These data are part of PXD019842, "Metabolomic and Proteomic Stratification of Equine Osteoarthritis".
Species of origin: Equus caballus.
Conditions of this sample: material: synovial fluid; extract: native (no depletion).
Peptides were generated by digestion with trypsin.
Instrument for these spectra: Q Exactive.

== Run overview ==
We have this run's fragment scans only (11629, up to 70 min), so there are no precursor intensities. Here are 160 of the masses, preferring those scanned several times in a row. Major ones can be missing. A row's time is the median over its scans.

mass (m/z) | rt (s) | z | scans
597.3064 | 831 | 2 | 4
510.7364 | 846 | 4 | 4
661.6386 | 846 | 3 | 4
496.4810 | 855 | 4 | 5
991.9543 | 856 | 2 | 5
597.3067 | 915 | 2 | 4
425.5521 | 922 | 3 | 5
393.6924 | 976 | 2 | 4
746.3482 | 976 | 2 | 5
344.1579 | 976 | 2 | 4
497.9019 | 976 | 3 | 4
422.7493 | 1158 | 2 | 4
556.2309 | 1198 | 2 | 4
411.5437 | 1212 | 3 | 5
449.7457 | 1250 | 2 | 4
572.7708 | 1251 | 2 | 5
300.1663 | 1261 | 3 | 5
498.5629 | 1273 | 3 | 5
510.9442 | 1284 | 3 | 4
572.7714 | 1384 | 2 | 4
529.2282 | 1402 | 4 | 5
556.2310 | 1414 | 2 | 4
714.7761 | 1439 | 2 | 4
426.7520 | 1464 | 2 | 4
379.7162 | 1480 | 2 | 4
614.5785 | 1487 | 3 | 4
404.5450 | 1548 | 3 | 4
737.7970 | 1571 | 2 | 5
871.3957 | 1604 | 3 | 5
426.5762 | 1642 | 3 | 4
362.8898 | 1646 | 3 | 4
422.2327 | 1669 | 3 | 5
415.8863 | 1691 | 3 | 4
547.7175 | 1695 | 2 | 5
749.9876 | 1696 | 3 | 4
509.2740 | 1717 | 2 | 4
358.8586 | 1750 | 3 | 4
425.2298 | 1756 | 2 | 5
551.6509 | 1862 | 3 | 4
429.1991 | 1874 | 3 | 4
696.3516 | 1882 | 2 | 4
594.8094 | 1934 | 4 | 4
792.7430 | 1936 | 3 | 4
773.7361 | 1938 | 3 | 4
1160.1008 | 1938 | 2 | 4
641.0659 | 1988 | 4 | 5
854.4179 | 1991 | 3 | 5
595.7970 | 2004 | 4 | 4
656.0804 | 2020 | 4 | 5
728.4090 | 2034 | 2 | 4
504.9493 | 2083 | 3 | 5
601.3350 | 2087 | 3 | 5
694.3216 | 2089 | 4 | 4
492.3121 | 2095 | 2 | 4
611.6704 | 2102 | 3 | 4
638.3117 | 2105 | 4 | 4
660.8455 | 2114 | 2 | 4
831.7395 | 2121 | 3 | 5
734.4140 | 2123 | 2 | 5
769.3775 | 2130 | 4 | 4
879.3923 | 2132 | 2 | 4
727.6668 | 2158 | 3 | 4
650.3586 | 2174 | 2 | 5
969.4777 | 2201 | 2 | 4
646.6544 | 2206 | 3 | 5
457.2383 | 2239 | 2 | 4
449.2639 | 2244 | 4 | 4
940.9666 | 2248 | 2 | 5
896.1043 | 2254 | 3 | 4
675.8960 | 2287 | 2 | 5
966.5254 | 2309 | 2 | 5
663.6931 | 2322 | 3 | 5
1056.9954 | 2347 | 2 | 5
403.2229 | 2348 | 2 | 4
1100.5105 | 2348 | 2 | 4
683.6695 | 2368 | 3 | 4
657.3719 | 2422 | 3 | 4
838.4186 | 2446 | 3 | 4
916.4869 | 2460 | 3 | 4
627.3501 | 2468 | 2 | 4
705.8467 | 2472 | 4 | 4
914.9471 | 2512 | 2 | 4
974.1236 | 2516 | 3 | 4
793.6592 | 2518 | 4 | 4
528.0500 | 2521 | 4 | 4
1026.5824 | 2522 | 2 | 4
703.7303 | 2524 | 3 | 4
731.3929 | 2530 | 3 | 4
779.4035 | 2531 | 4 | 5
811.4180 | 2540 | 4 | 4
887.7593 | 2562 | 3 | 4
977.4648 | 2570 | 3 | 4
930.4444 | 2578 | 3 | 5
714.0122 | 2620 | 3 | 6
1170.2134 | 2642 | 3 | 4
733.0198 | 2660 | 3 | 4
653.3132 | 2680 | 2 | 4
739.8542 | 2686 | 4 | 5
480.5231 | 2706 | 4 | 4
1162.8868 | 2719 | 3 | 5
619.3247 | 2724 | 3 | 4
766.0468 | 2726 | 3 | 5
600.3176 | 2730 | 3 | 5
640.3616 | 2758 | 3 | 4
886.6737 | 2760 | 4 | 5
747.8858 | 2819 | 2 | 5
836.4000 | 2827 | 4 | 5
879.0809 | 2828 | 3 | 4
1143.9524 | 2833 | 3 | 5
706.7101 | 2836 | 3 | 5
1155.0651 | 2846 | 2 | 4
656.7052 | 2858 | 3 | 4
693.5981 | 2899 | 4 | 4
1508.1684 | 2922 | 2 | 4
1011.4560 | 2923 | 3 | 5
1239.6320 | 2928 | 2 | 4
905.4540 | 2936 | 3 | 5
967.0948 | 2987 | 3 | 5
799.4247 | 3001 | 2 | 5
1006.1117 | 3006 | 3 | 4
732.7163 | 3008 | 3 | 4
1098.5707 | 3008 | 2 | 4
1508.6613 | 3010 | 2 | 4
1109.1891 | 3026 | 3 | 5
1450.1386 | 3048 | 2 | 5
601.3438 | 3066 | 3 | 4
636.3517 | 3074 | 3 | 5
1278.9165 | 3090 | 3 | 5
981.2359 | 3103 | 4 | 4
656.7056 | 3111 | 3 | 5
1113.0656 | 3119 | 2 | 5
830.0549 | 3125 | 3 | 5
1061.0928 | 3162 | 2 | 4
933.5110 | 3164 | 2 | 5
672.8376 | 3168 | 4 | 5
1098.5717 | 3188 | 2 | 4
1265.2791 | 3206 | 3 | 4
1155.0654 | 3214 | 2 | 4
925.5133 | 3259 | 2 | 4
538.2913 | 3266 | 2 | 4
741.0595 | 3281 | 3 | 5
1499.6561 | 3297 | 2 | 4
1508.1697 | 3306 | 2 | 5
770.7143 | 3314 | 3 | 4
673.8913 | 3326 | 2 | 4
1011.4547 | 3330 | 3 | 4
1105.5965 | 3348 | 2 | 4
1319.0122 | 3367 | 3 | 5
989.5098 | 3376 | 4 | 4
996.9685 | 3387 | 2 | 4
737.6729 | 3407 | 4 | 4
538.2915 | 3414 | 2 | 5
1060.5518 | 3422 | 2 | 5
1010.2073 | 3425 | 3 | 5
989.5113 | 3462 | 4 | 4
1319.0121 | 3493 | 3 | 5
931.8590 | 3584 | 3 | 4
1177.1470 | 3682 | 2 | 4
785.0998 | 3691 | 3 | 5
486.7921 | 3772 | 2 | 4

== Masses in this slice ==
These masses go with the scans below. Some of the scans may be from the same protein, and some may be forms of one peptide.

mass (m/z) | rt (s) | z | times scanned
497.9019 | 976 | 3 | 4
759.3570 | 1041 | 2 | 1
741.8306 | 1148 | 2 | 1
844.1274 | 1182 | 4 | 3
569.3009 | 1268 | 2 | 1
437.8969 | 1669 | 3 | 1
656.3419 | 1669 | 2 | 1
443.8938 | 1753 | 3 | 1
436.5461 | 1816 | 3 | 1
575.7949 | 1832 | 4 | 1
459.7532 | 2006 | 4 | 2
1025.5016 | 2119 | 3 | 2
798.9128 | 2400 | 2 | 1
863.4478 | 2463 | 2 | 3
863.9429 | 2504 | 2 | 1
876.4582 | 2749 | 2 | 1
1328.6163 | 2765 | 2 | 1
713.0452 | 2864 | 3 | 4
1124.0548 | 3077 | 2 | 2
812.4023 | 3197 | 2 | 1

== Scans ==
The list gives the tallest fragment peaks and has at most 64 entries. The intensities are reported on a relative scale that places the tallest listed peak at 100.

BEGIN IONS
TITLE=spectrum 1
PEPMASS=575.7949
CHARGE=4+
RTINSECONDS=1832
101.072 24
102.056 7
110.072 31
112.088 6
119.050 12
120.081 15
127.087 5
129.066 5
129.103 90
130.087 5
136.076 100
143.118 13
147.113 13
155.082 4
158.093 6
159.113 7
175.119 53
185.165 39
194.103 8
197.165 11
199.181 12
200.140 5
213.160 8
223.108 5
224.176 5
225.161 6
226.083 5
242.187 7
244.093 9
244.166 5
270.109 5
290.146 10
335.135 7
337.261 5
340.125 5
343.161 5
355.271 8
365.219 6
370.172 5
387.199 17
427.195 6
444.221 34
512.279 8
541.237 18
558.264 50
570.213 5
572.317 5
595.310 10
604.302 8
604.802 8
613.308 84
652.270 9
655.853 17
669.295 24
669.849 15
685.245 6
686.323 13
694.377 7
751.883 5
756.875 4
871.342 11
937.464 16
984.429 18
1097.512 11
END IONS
Proposed sequence: KLISVDTEHSDIYLQNGPDR
Reliability: near certain, 99%
Source protein: Ceruloplasmin (CP, F6PQ46)
Explained peaks: 136.076 Y immonium, 613.308 b11++, 175.119 y1, 558.264 y5, 444.221 y4, 110.072 H immonium, 101.072 Q immonium, 669.295 y6-NH3, 541.237 y5-NH3, 387.199 y3, 669.849 b12++, 686.323 y6, 290.146 y2, 604.802 b11-H2O++ isotope, 604.302 b11-H2O++, 355.271 b3, 512.279 b9++, 194.103 y3++, 242.187 b2, 102.056 E immonium, 112.088 R-NH3 immonium, 427.195 y4-NH3, 158.093 y1-NH3, 225.161 b2-NH3, 340.125 internal HSD, 370.172 y3-NH3, 127.087 internal GP-CO, 337.261 b3-H2O, 270.109 internal GPD, 224.176 b2-H2O, 155.082 internal GP

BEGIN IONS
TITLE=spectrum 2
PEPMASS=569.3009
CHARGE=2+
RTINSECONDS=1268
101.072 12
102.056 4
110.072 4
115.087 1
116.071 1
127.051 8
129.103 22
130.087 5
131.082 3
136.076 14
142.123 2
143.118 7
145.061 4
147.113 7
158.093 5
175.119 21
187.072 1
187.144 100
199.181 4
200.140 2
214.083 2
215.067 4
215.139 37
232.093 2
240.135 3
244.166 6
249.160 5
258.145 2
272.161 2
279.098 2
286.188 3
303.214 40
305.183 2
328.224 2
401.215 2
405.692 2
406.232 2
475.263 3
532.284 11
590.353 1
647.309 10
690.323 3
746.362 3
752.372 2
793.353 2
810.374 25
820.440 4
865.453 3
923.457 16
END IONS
Proposed sequence: TLIYGDD(+57.02)KR
Reliability: toss-up, 55%
Runners-up: TLIYGD(+57.02)DKR (long shot, 20%); something unlisted (long shot, 25%)
The doubt is over which residue is modified.
Source protein: Immmunoglobulin lambda light chain variable region (IGL, A0A0A1E6F3) (or a close relative), if the peptide is right
Explained peaks, taking the likeliest candidate: 187.144 a2, 303.214 y2, 215.139 b2, 810.374 y6, 175.119 y1, 923.457 y7, 136.076 Y immonium, 647.309 y5, 158.093 y1-NH3, 475.263 y3, 286.188 y2-NH3, 405.692 y6++, 793.353 y6-NH3, 328.224 b3

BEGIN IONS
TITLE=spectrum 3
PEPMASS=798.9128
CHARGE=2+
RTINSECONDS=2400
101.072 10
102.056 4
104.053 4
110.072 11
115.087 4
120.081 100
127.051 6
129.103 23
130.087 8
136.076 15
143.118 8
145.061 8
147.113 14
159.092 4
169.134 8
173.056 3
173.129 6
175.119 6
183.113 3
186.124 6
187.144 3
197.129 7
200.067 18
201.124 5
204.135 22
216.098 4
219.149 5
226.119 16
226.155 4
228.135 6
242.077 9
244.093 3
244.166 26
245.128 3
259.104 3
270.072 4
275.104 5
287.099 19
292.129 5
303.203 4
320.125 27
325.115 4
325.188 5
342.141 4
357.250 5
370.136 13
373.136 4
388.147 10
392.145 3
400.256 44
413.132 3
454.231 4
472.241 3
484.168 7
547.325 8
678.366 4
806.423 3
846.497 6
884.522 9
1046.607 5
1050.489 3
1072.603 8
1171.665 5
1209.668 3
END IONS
Proposed sequence: (+57.02)-DNTYSLSSTLTLPK
Reliability: likely, 75%
Runners-up: D(+57.02)NTYSLSSTLTLPK (long shot, 10%)
The doubt is over which residue is modified.
Source protein: Ig-like domain-containing protein (A0A3Q2LJM7)
Explained peaks, taking the likeliest candidate: 244.166 y2, 129.103 y1-H2O, 287.099 b2, 136.076 Y immonium, 147.113 y1, 370.136 b3-H2O, 388.147 b3, 145.061 a1, 130.087 y1-NH3, 846.497 y8, 1046.607 y10, 357.250 y3, 226.155 y2-H2O, 270.072 b2-NH3, 173.056 b1, 259.104 a2, 1209.668 y11

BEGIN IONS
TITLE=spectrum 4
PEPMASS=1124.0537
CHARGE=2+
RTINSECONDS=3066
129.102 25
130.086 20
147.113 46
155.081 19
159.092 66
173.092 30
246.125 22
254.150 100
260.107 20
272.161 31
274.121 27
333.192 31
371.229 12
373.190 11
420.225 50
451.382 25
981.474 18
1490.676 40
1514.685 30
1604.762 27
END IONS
Proposed sequence: ATVVC(+57.02)LISDFSPSDLTVSWK with a sodium ion in place of a proton (+21.982 Da) (unlocalised)
Reliability: toss-up, 40%
Runners-up: something unlisted (toss-up, 60%)
Source protein: Immmunoglobulin lambda light chain variable region (IGL, A0A0A1E6F3), if the peptide is right
Explained peaks: 254.150 b3-H2O, 159.092 W immonium, 420.225 y3, 147.113 y1, 1490.676 y13, 272.161 b3, 333.192 y2, 1514.685 b14, 173.092 b2, 274.121 internal C(+57.02)L, 129.102 y1-H2O, 246.125 internal C(+57.02)L-CO, 260.107 internal VC(+57.02), 130.086 y1-NH3, 155.081 b2-H2O, 981.474 b9, 371.229 b4, 373.190 internal VC(+57.02)L

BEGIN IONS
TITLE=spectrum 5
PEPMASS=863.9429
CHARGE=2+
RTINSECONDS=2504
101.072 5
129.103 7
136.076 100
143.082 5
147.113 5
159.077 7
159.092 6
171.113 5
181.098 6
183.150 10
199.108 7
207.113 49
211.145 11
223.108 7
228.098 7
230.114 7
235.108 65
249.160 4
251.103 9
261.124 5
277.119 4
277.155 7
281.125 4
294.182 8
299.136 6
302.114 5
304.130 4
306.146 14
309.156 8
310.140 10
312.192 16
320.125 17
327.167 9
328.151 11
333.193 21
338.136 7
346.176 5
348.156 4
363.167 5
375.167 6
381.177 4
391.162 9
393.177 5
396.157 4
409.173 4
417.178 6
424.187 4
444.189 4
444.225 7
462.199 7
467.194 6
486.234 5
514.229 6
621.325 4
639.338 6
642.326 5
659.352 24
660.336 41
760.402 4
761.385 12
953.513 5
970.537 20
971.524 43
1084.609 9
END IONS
Proposed sequence: YAASSYLPLTPTQ(+0.98)WK
Reliability: very likely, 90%
Source protein: Immmunoglobulin lambda light chain variable region (IGL, A0A0A1E487)
Explained peaks: 136.076 Y immonium, 235.108 b2, 207.113 a2, 971.524 y8, 660.336 y5, 333.193 y2, 320.125 internal SSY-H2O, 312.192 internal PLT, 306.146 b3, 761.385 y6, 328.151 internal PTQ(+0.98), 211.145 internal LP, 310.140 internal PTQ(+0.98)-H2O, 183.150 internal LP-CO, 1084.609 y9, 251.103 internal SY, 294.182 internal PLT-H2O, 159.077 internal AS, 199.108 internal TP, 230.114 internal AAS, 223.108 internal SY-CO, 338.136 internal SSY, 129.103 y1-H2O, 444.225 y3-H2O, 277.155 internal YL, 462.199 b5-H2O, 375.167 b4-H2O, 514.229 internal PTQ(+0.98)W, 181.098 internal TP-H2O, 159.092 W immonium, 417.178 internal TQ(+0.98)W, 639.338 internal PLTPTQ(+0.98), 642.326 y5-H2O, 147.113 y1, 393.177 b4, 953.513 y8-H2O, 143.082 internal AA, 171.113 internal TP-CO, 249.160 internal YL-CO, 409.173 internal ASSY

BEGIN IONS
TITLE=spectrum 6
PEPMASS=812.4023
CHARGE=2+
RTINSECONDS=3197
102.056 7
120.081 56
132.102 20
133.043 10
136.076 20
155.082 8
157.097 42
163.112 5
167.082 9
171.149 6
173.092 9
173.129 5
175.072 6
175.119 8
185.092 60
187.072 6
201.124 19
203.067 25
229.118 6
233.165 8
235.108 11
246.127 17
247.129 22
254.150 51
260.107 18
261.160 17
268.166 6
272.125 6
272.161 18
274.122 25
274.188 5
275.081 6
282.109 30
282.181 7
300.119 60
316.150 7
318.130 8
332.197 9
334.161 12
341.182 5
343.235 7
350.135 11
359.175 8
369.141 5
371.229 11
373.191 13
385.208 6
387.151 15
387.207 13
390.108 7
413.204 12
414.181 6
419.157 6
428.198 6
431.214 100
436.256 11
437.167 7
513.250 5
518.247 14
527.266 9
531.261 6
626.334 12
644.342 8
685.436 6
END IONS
Proposed sequence: ATVVC(+57.02)LISDFSPSDL
Reliability: near certain, 99%
Source protein: Immmunoglobulin lambda light chain variable region (IGL, A0A0A1E6F3)
Explained peaks: 431.214 y4, 300.119 internal PSD, 120.081 F immonium, 254.150 b3-H2O, 282.109 internal PSD-H2O, 247.129 y2, 132.102 y1, 272.161 b3, 387.151 internal SPSD, 518.247 y5, 387.207 internal C(+57.02)LI, 373.191 internal VC(+57.02)L, 334.161 y3, 626.334 b6-H2O, 413.204 y4-H2O, 371.229 b4, 350.135 internal SDF, 133.043 C(cam) immonium, 173.092 b2, 644.342 b6, 359.175 internal VVC(+57.02), 155.082 b2-H2O, 437.167 internal SDFS, 316.150 y3-H2O, 343.235 a4, 531.261 b5, 272.125 internal SPS, 229.118 y2-H2O, 513.250 b5-H2O

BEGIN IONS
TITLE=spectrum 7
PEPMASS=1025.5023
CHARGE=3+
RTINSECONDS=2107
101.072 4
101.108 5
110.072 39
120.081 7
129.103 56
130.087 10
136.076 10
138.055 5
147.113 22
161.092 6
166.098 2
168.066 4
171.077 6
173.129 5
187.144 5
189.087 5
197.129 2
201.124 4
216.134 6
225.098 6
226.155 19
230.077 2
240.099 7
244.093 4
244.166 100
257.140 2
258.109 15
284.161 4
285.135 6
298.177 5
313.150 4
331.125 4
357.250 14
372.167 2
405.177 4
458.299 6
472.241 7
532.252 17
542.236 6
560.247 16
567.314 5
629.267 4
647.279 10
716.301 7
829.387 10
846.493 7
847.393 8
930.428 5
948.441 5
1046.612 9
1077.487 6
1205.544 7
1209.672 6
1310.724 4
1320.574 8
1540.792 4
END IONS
Proposed sequence: TSSFHSSLTEQDSKDNTYSLSSTLTLPK
Reliability: near certain, 99%
Source protein: Ig-like domain-containing protein (A0A3Q2LJM7)
Explained peaks: 244.166 y2, 129.103 y1-H2O, 110.072 H immonium, 147.113 y1, 226.155 y2-H2O, 532.252 a5, 560.247 b5, 258.109 b3-H2O, 357.250 y3, 136.076 Y immonium, 647.279 b6, 130.087 y1-NH3, 829.387 b8-H2O, 1046.612 y10, 1320.574 b12, 847.393 b8, 1205.544 b11, 846.493 y8, 716.301 b7-H2O, 472.241 internal LTEQ, 120.081 F immonium, 171.077 b2-H2O, 225.098 internal HS, 161.092 a2, 542.236 b5-H2O, 1077.487 b10, 458.299 y4, 216.134 internal SK, 285.135 internal FH, 1209.672 y11, 101.108 K immonium, 948.441 b9, 173.129 internal SL-CO, 930.428 b9-H2O, 189.087 b2, 1310.724 y12, 101.072 Q immonium, 201.124 internal SL, 244.093 internal QD, 629.267 b6-H2O, 405.177 b4-H2O, 331.125 internal QDS, 372.167 internal SFH, 230.077 internal DN, 257.140 internal FH-CO

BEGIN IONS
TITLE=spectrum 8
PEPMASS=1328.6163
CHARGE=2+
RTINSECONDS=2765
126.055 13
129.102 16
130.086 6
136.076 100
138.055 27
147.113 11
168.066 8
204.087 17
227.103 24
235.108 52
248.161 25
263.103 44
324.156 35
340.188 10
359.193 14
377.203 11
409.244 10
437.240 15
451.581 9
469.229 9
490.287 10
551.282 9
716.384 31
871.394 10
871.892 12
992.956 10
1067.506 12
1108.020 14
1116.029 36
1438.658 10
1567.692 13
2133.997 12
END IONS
Proposed sequence: DFYPPEINIEWQSNGQPELETK with a sodium ion in place of a proton (+21.982 Da) (unlocalised)
Reliability: toss-up, 40%
Runners-up: something unlisted (toss-up, 60%)
Source protein: Immunoglobulin heavy constant mu (IGHM, A0A3Q2I9S7), if the peptide is right
Explained peaks: 136.076 Y immonium, 235.108 a2, 263.103 b2, 1116.029 y19++, 324.156 internal PPE, 716.384 y6, 248.161 y2, 227.103 internal PE, 129.102 y1-H2O, 437.240 internal PPEI, 359.193 y3-H2O, 1567.692 y13, 1067.506 y18++, 2133.997 y18, 377.203 y3, 147.113 y1, 490.287 y4, 340.188 internal PEI, 469.229 internal PELE, 551.282 internal PPEIN, 130.086 y1-NH3

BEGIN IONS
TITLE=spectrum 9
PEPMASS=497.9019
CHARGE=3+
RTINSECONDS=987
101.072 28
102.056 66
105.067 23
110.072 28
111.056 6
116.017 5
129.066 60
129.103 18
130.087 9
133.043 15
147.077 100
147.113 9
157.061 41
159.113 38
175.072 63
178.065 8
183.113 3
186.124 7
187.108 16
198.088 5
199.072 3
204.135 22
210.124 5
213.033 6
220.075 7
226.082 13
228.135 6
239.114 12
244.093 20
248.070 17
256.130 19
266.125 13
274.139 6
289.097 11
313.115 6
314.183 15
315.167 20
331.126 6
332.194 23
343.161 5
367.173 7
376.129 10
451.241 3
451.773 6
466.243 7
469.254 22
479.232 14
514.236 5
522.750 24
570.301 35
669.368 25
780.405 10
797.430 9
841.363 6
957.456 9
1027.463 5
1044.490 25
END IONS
Proposed sequence: SSSSVSC(+57.02)QVTHQGK
Reliability: near certain, 99%
Source protein: Immmunoglobulin lambda light chain variable region (IGL, A0A0A1E6F3)
Explained peaks: 147.077 a2, 175.072 b2, 157.061 b2-H2O, 570.301 y5, 110.072 H immonium, 101.072 Q immonium, 669.368 y6, 1044.490 y9, 522.750 y9++, 332.194 y3, 469.254 y4, 204.135 y2, 315.167 y3-NH3, 244.093 b3-H2O, 256.130 internal SSV-H2O, 129.103 y1-H2O, 248.070 internal SC(+57.02), 187.108 y2-NH3, 314.183 y3-H2O, 133.043 C(cam) immonium, 479.232 y8++, 266.125 internal HQ, 239.114 internal TH, 289.097 internal C(+57.02)Q, 780.405 y7-NH3, 376.129 internal SC(+57.02)Q, 147.113 y1, 130.087 y1-NH3, 797.430 y7, 957.456 y8, 367.173 internal THQ, 466.243 internal QVTH, 220.075 internal SC(+57.02)-CO, 186.124 y2-H2O, 331.126 b4-H2O, 274.139 internal SSV, 228.135 internal QV, 514.236 y9-NH3++, 1027.463 y9-NH3, 451.241 y4-H2O

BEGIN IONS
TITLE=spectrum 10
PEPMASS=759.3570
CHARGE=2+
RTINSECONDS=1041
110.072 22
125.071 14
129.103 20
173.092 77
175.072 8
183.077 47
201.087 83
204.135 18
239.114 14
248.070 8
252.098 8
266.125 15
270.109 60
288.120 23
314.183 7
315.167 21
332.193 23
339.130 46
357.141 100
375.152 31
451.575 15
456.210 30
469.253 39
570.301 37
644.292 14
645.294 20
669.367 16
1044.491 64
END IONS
Relative to scan 9, this peptide measures about 26.02 Da heavier. Shared peaks include that scan's y2, y3, y4, y5, y6 and y9. Moved by the same mass: scan 9's b2 to 201.087.
Proposed sequence: (+26.02)-SSSSVSC(+57.02)QVTHQGK
Reliability: very likely, 90%
Source protein: Immmunoglobulin lambda light chain variable region (IGL, A0A0A1E6F3)
Explained peaks: 357.141 b4-H2O, 201.087 b2, 173.092 a2, 1044.491 y9, 270.109 b3-H2O, 183.077 b2-H2O, 469.253 y4, 570.301 y5, 375.152 b4, 456.210 b5-H2O, 288.120 b3, 332.193 y3, 110.072 H immonium, 315.167 y3-NH3, 129.103 y1-H2O, 204.135 y2, 669.367 y6, 266.125 internal HQ, 239.114 internal TH, 248.070 internal SC(+57.02), 175.072 internal SS, 314.183 y3-H2O

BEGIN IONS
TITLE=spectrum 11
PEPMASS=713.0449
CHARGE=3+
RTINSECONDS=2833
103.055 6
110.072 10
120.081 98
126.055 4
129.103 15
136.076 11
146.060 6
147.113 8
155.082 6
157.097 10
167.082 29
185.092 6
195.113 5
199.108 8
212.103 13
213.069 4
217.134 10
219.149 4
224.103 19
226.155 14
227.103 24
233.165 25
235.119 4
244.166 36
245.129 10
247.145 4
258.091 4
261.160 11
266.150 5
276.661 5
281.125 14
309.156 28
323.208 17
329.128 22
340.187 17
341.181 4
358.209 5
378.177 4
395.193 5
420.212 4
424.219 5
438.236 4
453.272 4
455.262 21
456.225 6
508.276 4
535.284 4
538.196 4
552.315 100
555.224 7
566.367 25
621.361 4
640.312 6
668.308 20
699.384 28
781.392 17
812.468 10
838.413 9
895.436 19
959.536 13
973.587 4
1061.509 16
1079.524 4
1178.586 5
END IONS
Proposed sequence: C(+57.02)PAPELLGGPSVFIFPPNPK
Reliability: near certain, 99%
Source protein: Immunoglobulin heavy constant mu (IGHM, A0A3Q2I9S7)
Explained peaks: 552.315 y5, 120.081 F immonium, 244.166 y2, 167.082 internal PS-H2O, 699.384 y6, 309.156 internal PPN, 233.165 internal FI-CO, 227.103 internal PE, 329.128 b3, 455.262 y4, 668.308 b6, 895.436 b9, 340.187 internal PEL, 781.392 b7, 1061.509 b11-H2O, 129.103 y1-H2O, 226.155 y2-H2O, 212.103 internal PN, 959.536 y8, 261.160 internal FI, 245.129 internal FP, 217.134 internal FP-CO, 812.468 y7, 157.097 internal PS-CO, 838.413 b8, 147.113 y1, 199.108 internal PE-CO, 555.224 b5, 456.225 internal FPPN, 185.092 internal PS, 640.312 a6, 155.082 internal GP, 358.209 y3, 276.661 y5++, 266.150 internal PAP, 395.193 internal PAPE, 1178.586 b12, 195.113 internal PP, 535.284 y5-NH3, 508.276 internal PAPEL, 1079.524 b11, 438.236 y4-NH3, 247.145 internal VF, 621.361 internal PAPELL, 219.149 internal VF-CO, 341.181 y3-NH3, 258.091 b2, 453.272 internal PELL

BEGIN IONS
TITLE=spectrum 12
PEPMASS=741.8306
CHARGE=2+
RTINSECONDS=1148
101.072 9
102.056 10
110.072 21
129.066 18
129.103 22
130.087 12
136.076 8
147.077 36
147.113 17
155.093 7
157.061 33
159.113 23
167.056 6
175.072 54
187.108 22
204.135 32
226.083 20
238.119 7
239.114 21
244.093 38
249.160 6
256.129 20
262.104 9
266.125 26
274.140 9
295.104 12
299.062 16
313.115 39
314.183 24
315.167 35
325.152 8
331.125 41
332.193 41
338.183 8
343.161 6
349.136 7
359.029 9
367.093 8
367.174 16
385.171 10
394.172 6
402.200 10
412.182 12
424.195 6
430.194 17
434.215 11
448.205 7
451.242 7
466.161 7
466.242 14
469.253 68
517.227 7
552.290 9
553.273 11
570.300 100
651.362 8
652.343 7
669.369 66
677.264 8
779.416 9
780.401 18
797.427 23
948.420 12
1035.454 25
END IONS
Against scan 9, this peptide measures about 9.04 Da lighter. The peaks in common include scan 9's b2, y1, y2, y3, y4, y5, y6 and y7. Moved by the same mass: scan 9's y8 to 948.420, y9 to 1035.454.
Proposed sequence: SSSSVSC(+47.98)QVTHQGK
Reliability: very likely, 90%
Source protein: Immmunoglobulin lambda light chain variable region (IGL, A0A0A1E6F3)
Explained peaks: 570.300 y5, 469.253 y4, 669.369 y6, 175.072 b2, 331.125 b4-H2O, 332.193 y3, 244.093 b3-H2O, 147.077 a2, 315.167 y3-NH3, 157.061 b2-H2O, 204.135 y2, 266.125 internal HQ, 1035.454 y9, 314.183 y3-H2O, 797.427 y7, 187.108 y2-NH3, 129.103 y1-H2O, 239.114 internal TH, 110.072 H immonium, 256.129 internal SSV-H2O, 780.401 y7-NH3, 430.194 b5-H2O, 147.113 y1, 367.174 internal THQ, 466.242 internal QVTH, 130.087 y1-NH3, 948.420 y8, 553.273 y5-NH3, 552.290 y5-H2O, 274.140 internal SSV, 779.416 y7-H2O, 101.072 Q immonium, 262.104 b3, 367.093 internal SC(+47.98)Q, 338.183 internal VTH, 651.362 y6-H2O, 451.242 y4-H2O, 652.343 y6-NH3, 349.136 b4, 466.161 internal VSC(+47.98)Q, 517.227 b6-H2O, 448.205 b5, 424.195 internal THQG

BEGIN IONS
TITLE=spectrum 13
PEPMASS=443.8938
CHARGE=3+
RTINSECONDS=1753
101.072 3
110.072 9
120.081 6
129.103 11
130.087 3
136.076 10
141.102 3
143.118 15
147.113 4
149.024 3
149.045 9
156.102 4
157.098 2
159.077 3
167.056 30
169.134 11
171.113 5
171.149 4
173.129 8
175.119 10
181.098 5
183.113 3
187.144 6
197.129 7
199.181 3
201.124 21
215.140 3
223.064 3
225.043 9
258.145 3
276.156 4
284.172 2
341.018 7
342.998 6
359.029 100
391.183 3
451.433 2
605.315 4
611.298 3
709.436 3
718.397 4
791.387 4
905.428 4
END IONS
Proposed sequence: unknown

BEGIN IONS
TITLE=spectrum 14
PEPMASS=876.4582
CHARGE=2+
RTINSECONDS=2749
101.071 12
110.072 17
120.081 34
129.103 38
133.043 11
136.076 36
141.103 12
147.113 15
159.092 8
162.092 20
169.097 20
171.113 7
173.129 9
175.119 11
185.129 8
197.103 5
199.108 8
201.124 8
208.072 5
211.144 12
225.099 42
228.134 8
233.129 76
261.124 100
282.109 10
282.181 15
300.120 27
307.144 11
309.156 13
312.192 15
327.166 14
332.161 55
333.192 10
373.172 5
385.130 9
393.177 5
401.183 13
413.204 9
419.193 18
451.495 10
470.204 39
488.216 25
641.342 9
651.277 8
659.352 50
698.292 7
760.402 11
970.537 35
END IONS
Proposed sequence: (+26.02)-YAASSYLPLTPTQWK
Reliability: very likely, 90%
Source protein: Immmunoglobulin lambda light chain variable region (IGL, A0A0A1E487)
Explained peaks: 261.124 b2, 233.129 a2, 332.161 b3, 659.352 y5, 129.103 y1-H2O, 136.076 Y immonium, 970.537 y8, 488.216 b5-H2O, 162.092 a1, 419.193 b4, 312.192 internal PLT, 147.113 y1, 327.166 internal PTQ, 309.156 internal PTQ-H2O, 401.183 b4-H2O, 101.071 Q immonium, 211.144 internal LP, 760.402 y6, 333.192 y2, 641.342 y5-H2O, 199.108 internal TP, 159.092 W immonium, 651.277 b6-H2O, 171.113 internal TP-CO

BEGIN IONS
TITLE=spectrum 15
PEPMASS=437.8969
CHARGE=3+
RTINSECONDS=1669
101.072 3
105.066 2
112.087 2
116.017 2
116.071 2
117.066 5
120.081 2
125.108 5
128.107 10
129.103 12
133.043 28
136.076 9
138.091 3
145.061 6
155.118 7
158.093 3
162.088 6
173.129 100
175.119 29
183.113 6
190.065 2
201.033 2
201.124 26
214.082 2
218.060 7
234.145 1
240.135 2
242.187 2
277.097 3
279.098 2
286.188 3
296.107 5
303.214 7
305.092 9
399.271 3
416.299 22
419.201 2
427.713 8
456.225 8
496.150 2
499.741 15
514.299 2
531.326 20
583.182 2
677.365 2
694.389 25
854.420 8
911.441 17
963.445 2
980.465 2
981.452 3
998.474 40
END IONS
Proposed sequence: LSISGC(+57.02)YDLKR
Reliability: near certain, 99%
Source protein: Serpin family A member 1 (SERPINA1, F7CYP1)
Explained peaks: 173.129 a2, 998.474 y8, 175.119 y1, 133.043 C(cam) immonium, 201.124 b2, 694.389 y5, 416.299 y3, 531.326 y4, 911.441 y7, 499.741 y8++, 136.076 Y immonium, 305.092 internal SGC(+57.02), 427.713 y6++, 854.420 y6, 456.225 y7++, 303.214 y2, 218.060 internal GC(+57.02), 145.061 internal SG, 183.113 b2-H2O, 117.066 internal SG-CO, 286.188 y2-NH3, 399.271 y3-NH3, 158.093 y1-NH3, 981.452 y8-NH3, 419.201 y6-NH3++, 112.087 R-NH3 immonium, 190.065 internal GC(+57.02)-CO, 514.299 y4-NH3, 279.098 internal YD, 242.187 internal LK, 980.465 y8-H2O, 496.150 internal GC(+57.02)YD, 677.365 y5-NH3

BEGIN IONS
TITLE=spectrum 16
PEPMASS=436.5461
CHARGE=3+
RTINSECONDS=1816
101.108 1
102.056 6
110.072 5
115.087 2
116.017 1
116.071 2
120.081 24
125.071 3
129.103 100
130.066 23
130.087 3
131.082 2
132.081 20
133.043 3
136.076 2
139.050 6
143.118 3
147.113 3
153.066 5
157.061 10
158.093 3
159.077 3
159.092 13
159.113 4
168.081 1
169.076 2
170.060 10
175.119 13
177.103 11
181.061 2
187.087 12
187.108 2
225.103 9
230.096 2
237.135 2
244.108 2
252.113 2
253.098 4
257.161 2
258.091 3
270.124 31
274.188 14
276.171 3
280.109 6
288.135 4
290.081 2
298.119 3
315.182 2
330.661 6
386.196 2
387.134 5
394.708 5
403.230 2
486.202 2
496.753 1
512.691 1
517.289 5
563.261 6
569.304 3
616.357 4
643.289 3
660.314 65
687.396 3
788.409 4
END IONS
Proposed sequence: EWGFKPC(+57.02)EVR
Reliability: near certain, 99%
Source protein: Guanine deaminase (GDA, A0A9L0RZV4)
Explained peaks: 660.314 y5, 120.081 F immonium, 274.188 y2, 159.092 W immonium, 175.119 y1, 330.661 y5++, 102.056 a1, 563.261 y4, 394.708 y6++, 387.134 internal PC(+57.02)E, 288.135 a2, 788.409 y6, 158.093 y1-NH3, 298.119 b2-H2O, 643.289 y5-NH3, 133.043 C(cam) immonium, 403.230 y3, 486.202 internal PC(+57.02)EV, 257.161 y2-NH3, 101.108 K immonium, 496.753 y8++

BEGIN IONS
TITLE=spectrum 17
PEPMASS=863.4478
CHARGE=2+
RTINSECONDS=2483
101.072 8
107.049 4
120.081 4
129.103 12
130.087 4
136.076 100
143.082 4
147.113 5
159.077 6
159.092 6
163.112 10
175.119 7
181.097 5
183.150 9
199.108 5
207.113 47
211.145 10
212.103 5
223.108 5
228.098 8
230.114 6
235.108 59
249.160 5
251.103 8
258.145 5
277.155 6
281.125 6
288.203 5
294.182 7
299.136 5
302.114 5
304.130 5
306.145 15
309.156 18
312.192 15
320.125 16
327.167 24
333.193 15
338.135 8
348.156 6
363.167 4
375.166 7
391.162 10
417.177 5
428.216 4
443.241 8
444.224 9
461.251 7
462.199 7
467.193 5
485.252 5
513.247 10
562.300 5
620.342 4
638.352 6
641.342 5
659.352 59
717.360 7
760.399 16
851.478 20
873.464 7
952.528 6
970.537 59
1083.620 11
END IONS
Relative to scan 5, the neutral mass is about 0.99 Da lighter. The peaks in common include scan 5's b2, b3, y1 and y2. Moved by the same mass: that scan's y5 to 659.352, y6 to 760.399, y8 to 970.537, y9 to 1083.620.
Proposed sequence: YAASSYLPLTPTQWK
Reliability: near certain, 99%
Source protein: Immmunoglobulin lambda light chain variable region (IGL, A0A0A1E487)
Explained peaks: 136.076 Y immonium, 659.352 y5, 970.537 y8, 235.108 b2, 207.113 a2, 327.167 internal PTQ, 309.156 internal PTQ-H2O, 320.125 internal SSY-H2O, 760.399 y6, 306.145 b3, 312.192 internal PLT, 333.193 y2, 129.103 y1-H2O, 1083.620 y9, 513.247 internal PTQW, 211.145 internal LP, 444.224 y3-NH3, 183.150 internal LP-CO, 338.135 internal SSY, 251.103 internal SY, 443.241 y3-H2O, 101.072 Q immonium, 462.199 b5-H2O, 461.251 y3, 294.182 internal PLT-H2O, 375.166 b4-H2O, 638.352 internal PLTPTQ, 277.155 internal YL, 159.077 internal AS, 159.092 W immonium, 952.528 y8-H2O, 230.114 internal TQ, 181.097 internal TP-H2O, 562.300 y4, 147.113 y1, 223.108 internal SY-CO, 641.342 y5-H2O, 212.103 internal TQ-H2O, 199.108 internal TP, 249.160 internal YL-CO, 428.216 internal TPTQ, 130.087 y1-NH3, 143.082 internal AA

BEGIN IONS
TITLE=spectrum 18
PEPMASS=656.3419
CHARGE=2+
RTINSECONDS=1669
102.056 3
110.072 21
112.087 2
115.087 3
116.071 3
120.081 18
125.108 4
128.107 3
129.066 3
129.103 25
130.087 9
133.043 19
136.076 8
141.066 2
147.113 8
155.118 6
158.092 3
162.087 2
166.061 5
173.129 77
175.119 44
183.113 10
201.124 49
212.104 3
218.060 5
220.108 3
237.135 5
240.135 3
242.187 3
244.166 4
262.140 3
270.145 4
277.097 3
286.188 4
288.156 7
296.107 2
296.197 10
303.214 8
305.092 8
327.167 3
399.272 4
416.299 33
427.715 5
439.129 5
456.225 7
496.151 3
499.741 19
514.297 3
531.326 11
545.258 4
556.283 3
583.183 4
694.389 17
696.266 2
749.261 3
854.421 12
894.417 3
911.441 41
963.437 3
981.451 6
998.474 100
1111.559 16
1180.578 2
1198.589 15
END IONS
The same neutral mass as scan 15, at another charge and at about the same time. Shared peaks include scan 15's y4, y5, y6, y6++, y7, y7++, y8 and y8++.
Proposed sequence: LSISGC(+57.02)YDLKR
Reliability: near certain, 99%
Source protein: Serpin family A member 1 (SERPINA1, F7CYP1)
Explained peaks: 998.474 y8, 173.129 a2, 201.124 b2, 175.119 y1, 911.441 y7, 416.299 y3, 133.043 C(cam) immonium, 499.741 y8++, 694.389 y5, 1111.559 y9, 1198.589 y10, 854.421 y6, 531.326 y4, 296.197 b3-H2O, 183.113 b2-H2O, 305.092 internal SGC(+57.02), 303.214 y2, 136.076 Y immonium, 288.156 internal SIS, 456.225 y7++, 981.451 y8-NH3, 218.060 internal GC(+57.02), 427.715 y6++, 439.129 internal C(+57.02)YD, 286.188 y2-NH3, 399.272 y3-NH3, 270.145 internal SIS-H2O, 158.092 y1-NH3, 496.151 internal GC(+57.02)YD, 514.297 y4-NH3, 894.417 y7-NH3, 556.283 y9++, 242.187 internal LK, 112.087 R-NH3 immonium, 1180.578 y10-H2O

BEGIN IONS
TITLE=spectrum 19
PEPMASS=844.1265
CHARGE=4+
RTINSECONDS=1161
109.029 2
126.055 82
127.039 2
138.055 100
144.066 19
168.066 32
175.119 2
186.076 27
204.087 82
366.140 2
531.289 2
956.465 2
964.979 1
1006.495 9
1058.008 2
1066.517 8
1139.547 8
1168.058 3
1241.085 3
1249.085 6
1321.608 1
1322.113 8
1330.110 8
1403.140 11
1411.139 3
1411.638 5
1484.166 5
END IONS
Proposed sequence: none found

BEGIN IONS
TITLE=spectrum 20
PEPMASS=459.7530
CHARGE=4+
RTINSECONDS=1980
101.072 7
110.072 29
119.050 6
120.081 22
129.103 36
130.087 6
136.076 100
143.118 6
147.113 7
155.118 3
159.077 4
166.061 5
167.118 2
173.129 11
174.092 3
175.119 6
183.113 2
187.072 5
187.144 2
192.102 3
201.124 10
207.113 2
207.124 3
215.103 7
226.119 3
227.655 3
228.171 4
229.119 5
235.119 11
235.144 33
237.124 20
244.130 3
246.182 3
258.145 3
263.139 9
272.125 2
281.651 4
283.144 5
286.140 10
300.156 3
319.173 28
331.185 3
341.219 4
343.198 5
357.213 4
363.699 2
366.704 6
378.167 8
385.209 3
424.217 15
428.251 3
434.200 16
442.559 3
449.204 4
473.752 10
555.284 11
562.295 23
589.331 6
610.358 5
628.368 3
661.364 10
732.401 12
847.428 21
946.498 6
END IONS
Proposed sequence: VKDLATVYVDAVKDSGR
Reliability: near certain, 99%
Source protein: Apolipoprotein A-I (APOA1, A0A9L0RR06)
Explained peaks: 136.076 Y immonium, 235.144 internal VY-CO, 319.173 y3, 562.295 y5, 847.428 y8, 434.200 y4, 424.217 y8++, 732.401 y7, 173.129 internal TV-CO, 555.284 y10++, 661.364 y6, 473.752 y9++, 201.124 internal TV, 286.140 internal VDA, 263.139 internal VY, 378.167 internal YVD, 215.103 internal VD, 175.119 y1, 946.498 y9, 366.704 y7++, 229.119 internal DL, 610.358 b6-H2O, 343.198 b3, 283.144 y8+++, 187.072 internal DA, 281.651 y5++, 159.077 internal DA-CO, 449.204 internal YVDA, 357.213 internal KDL, 228.171 b2, 331.185 y6++, 385.209 internal VDAV, 300.156 internal DLA, 244.130 internal KD, 628.368 b6, 428.251 internal KDLA, 183.113 internal TV-H2O

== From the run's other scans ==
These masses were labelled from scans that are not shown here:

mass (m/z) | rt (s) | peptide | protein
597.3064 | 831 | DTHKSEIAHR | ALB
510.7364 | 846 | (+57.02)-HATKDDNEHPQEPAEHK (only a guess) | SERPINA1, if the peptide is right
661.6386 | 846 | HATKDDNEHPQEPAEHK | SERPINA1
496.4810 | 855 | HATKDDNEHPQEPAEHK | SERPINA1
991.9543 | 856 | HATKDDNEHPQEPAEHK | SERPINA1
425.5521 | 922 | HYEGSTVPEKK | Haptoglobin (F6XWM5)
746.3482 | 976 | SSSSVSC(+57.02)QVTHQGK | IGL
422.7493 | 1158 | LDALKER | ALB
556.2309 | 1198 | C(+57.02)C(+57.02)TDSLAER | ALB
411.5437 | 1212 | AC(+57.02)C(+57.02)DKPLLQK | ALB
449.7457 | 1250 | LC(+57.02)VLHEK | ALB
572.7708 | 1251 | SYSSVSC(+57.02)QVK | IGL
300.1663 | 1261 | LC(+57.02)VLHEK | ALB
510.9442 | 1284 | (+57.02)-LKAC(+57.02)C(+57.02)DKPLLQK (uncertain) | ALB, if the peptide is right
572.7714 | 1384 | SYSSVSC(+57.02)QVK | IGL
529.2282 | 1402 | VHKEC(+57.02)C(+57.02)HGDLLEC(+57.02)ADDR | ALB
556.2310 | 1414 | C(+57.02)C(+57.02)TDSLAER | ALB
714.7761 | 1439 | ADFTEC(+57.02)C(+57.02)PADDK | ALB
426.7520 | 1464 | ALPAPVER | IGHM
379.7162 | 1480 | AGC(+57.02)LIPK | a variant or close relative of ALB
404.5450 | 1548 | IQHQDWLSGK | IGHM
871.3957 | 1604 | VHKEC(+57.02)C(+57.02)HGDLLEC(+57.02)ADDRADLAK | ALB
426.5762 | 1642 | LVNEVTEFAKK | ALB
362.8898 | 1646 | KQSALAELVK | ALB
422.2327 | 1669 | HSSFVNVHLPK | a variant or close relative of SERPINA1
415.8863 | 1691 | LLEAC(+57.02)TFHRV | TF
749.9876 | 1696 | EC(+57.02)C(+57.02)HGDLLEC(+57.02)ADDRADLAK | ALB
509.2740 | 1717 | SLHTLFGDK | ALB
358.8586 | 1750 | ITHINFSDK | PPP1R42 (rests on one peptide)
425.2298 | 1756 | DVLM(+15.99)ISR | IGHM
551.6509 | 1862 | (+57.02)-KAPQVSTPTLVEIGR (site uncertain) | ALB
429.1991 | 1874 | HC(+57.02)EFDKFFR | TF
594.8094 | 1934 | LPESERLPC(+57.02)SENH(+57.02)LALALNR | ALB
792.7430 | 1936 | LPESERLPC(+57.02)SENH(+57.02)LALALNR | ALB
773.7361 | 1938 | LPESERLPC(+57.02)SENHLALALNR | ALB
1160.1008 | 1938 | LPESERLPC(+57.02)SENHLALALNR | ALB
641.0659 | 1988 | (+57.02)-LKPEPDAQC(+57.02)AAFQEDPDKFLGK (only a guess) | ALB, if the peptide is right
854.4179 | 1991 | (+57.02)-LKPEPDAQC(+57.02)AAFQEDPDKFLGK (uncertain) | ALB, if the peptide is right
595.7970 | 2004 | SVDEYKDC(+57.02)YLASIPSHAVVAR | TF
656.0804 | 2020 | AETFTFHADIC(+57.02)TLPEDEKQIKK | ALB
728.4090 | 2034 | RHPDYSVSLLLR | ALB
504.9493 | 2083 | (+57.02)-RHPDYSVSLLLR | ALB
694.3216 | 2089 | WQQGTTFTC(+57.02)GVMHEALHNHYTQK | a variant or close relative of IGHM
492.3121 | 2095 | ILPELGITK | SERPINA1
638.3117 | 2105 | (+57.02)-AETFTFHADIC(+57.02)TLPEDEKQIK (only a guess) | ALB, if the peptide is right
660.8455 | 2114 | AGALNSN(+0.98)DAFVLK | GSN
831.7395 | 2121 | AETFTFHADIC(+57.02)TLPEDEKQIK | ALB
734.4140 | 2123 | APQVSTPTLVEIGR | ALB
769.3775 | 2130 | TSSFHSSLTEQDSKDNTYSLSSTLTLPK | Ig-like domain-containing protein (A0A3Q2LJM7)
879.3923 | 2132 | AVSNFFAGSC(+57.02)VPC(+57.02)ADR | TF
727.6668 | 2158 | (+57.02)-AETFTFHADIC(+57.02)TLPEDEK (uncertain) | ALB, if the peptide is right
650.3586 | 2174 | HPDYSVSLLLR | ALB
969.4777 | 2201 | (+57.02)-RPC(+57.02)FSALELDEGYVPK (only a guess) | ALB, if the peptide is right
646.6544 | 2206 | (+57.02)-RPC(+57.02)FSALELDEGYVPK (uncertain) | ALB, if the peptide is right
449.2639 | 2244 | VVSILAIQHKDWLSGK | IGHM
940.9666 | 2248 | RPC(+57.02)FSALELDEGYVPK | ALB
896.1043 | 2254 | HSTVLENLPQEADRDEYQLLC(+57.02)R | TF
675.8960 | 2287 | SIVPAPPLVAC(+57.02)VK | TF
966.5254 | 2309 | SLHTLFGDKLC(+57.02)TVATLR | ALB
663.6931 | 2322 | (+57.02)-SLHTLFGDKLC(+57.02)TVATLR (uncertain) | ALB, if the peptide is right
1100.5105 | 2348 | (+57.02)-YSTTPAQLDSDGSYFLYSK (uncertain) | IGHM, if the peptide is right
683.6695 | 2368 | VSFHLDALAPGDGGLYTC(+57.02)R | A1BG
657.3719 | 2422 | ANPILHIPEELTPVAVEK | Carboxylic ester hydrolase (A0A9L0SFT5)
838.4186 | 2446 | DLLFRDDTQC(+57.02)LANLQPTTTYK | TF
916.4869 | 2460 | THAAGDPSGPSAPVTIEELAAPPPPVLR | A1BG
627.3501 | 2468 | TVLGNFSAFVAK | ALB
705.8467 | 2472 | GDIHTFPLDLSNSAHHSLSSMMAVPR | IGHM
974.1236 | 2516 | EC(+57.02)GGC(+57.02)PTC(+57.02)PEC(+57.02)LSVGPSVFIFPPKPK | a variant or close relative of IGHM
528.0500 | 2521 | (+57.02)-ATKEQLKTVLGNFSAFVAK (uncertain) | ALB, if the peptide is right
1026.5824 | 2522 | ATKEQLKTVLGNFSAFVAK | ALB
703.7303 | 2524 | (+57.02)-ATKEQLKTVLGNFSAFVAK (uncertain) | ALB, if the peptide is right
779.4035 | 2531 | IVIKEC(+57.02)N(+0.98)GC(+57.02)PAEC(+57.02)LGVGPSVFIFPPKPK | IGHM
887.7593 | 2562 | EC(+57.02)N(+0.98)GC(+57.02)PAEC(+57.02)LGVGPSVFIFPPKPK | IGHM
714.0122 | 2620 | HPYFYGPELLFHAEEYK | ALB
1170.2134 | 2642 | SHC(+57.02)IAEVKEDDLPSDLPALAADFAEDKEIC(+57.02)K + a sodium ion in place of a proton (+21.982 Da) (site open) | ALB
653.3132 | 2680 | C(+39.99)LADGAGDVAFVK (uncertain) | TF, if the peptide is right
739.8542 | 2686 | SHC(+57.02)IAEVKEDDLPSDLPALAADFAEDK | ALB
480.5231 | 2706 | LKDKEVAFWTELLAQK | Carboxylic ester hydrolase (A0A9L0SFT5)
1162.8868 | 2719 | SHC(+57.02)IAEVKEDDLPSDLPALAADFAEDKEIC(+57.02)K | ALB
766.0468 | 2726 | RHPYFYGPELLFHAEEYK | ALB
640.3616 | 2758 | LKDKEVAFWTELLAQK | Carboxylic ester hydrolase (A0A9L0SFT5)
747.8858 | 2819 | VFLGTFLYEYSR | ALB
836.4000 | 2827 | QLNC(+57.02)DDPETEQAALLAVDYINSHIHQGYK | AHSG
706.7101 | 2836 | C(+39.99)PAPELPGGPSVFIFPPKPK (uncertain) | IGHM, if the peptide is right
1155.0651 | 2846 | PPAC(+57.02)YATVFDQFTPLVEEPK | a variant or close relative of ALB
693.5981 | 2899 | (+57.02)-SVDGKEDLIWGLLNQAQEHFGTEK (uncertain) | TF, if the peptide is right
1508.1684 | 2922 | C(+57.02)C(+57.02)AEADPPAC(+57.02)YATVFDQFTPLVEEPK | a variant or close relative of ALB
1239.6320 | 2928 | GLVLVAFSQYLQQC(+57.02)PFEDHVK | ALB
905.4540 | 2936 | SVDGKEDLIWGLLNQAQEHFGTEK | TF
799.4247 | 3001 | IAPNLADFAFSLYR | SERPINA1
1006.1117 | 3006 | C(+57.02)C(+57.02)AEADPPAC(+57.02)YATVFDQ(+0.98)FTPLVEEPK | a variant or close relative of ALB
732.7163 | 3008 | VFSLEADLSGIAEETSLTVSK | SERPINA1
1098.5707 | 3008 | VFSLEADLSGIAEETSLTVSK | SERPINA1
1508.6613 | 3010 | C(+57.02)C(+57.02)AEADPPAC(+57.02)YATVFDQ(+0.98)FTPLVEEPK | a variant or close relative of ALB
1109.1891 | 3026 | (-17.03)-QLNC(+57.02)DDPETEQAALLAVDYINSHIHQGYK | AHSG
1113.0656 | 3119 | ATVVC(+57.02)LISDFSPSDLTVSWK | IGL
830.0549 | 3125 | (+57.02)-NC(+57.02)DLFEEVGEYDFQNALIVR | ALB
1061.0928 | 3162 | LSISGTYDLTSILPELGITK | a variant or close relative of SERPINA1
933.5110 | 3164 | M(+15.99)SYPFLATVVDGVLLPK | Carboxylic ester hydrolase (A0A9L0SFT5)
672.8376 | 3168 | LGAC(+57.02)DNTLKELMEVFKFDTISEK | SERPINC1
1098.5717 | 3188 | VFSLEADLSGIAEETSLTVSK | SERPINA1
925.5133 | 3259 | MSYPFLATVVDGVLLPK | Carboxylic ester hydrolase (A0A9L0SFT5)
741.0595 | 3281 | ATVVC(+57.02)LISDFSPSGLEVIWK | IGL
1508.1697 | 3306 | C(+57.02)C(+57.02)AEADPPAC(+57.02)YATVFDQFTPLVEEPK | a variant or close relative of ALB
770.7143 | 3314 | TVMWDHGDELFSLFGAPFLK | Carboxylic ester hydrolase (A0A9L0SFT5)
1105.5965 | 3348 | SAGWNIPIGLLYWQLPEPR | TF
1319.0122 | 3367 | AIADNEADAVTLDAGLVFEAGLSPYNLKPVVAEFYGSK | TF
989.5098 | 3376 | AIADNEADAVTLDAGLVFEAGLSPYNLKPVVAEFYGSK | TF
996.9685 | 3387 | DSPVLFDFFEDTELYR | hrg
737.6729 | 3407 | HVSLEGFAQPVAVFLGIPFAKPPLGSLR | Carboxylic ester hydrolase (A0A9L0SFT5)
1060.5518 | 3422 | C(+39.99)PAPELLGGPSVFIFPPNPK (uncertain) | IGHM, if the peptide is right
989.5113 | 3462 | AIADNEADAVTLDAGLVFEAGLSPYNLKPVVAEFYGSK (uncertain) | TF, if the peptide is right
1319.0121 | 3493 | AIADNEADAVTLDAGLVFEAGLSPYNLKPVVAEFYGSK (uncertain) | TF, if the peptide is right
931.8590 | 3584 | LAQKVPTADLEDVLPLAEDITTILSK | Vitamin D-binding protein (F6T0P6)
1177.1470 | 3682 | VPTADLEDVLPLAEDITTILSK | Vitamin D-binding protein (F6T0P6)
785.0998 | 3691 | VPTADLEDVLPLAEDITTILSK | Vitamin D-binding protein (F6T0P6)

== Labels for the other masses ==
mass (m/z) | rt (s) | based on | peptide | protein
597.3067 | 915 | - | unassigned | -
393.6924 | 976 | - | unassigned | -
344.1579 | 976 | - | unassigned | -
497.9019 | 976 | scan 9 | SSSSVSC(+57.02)QVTHQGK | IGL
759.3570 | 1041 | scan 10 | (+26.02)-SSSSVSC(+57.02)QVTHQGK | IGL
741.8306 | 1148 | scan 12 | SSSSVSC(+47.98)QVTHQGK | IGL
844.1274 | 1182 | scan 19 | unassigned | -
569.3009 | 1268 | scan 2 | TLIYGDD(+57.02)KR (uncertain) | IGL (or a close relative), if the peptide is right
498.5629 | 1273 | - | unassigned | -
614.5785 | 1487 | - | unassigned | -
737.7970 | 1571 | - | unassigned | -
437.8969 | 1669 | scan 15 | LSISGC(+57.02)YDLKR | SERPINA1
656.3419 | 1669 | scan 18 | LSISGC(+57.02)YDLKR | SERPINA1
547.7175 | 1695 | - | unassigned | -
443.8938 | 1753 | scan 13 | unassigned | -
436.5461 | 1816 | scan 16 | EWGFKPC(+57.02)EVR | GDA
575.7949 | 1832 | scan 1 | KLISVDTEHSDIYLQNGPDR | Ceruloplasmin (F6PQ46)
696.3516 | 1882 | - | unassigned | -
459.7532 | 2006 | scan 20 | VKDLATVYVDAVKDSGR | APOA1
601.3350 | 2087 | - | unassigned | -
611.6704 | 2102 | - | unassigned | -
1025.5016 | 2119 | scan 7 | TSSFHSSLTEQDSKDNTYSLSSTLTLPK | Ig-like domain-containing protein (A0A3Q2LJM7)
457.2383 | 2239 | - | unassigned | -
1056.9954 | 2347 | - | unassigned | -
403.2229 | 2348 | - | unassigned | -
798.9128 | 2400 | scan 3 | (+57.02)-DNTYSLSSTLTLPK (site uncertain) | Ig-like domain-containing protein (A0A3Q2LJM7)
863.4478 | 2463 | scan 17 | YAASSYLPLTPTQWK | IGL
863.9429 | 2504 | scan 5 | YAASSYLPLTPTQ(+0.98)WK | IGL
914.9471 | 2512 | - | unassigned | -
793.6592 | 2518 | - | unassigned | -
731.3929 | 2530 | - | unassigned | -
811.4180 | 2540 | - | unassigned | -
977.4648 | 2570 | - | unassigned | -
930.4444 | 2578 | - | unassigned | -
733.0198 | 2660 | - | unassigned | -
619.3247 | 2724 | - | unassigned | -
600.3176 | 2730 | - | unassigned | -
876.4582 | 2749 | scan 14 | (+26.02)-YAASSYLPLTPTQWK | IGL
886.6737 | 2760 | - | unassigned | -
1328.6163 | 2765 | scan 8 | DFYPPEINIEWQSNGQPELETK, carrying a sodium ion in place of a proton (+21.982 Da) at an undetermined site (only a guess) | IGHM, if the peptide is right
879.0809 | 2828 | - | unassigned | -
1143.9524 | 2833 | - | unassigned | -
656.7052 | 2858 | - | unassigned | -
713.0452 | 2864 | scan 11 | C(+57.02)PAPELLGGPSVFIFPPNPK | IGHM
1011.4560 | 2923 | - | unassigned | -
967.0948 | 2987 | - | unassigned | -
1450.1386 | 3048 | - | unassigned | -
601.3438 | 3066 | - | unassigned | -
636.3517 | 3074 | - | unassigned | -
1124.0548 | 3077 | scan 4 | ATVVC(+57.02)LISDFSPSDLTVSWK plus a sodium ion in place of a proton (+21.982 Da), site not determined (only a guess) | IGL, if the peptide is right
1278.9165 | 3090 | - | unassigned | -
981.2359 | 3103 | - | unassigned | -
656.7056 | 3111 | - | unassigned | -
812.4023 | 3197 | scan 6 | ATVVC(+57.02)LISDFSPSDL | IGL
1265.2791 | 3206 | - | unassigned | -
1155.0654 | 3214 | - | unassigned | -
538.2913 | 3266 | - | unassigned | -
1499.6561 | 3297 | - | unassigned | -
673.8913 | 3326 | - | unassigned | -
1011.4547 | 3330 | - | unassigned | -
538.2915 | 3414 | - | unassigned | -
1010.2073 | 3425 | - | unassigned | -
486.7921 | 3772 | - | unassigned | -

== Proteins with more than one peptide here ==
- Scans 3 and 7: 2 peptides of Ig-like domain-containing protein (A0A3Q2LJM7). These scans cover residues 86-113 of its 144 residues.
- Scans 6, 9, 10 and 12: 2 peptides of Immmunoglobulin lambda light chain variable region (IGL, A0A0A1E6F3). These scans cover residues 154-168 and 211-224 of its 225 residues. Scans 2 and 4 may belong here too.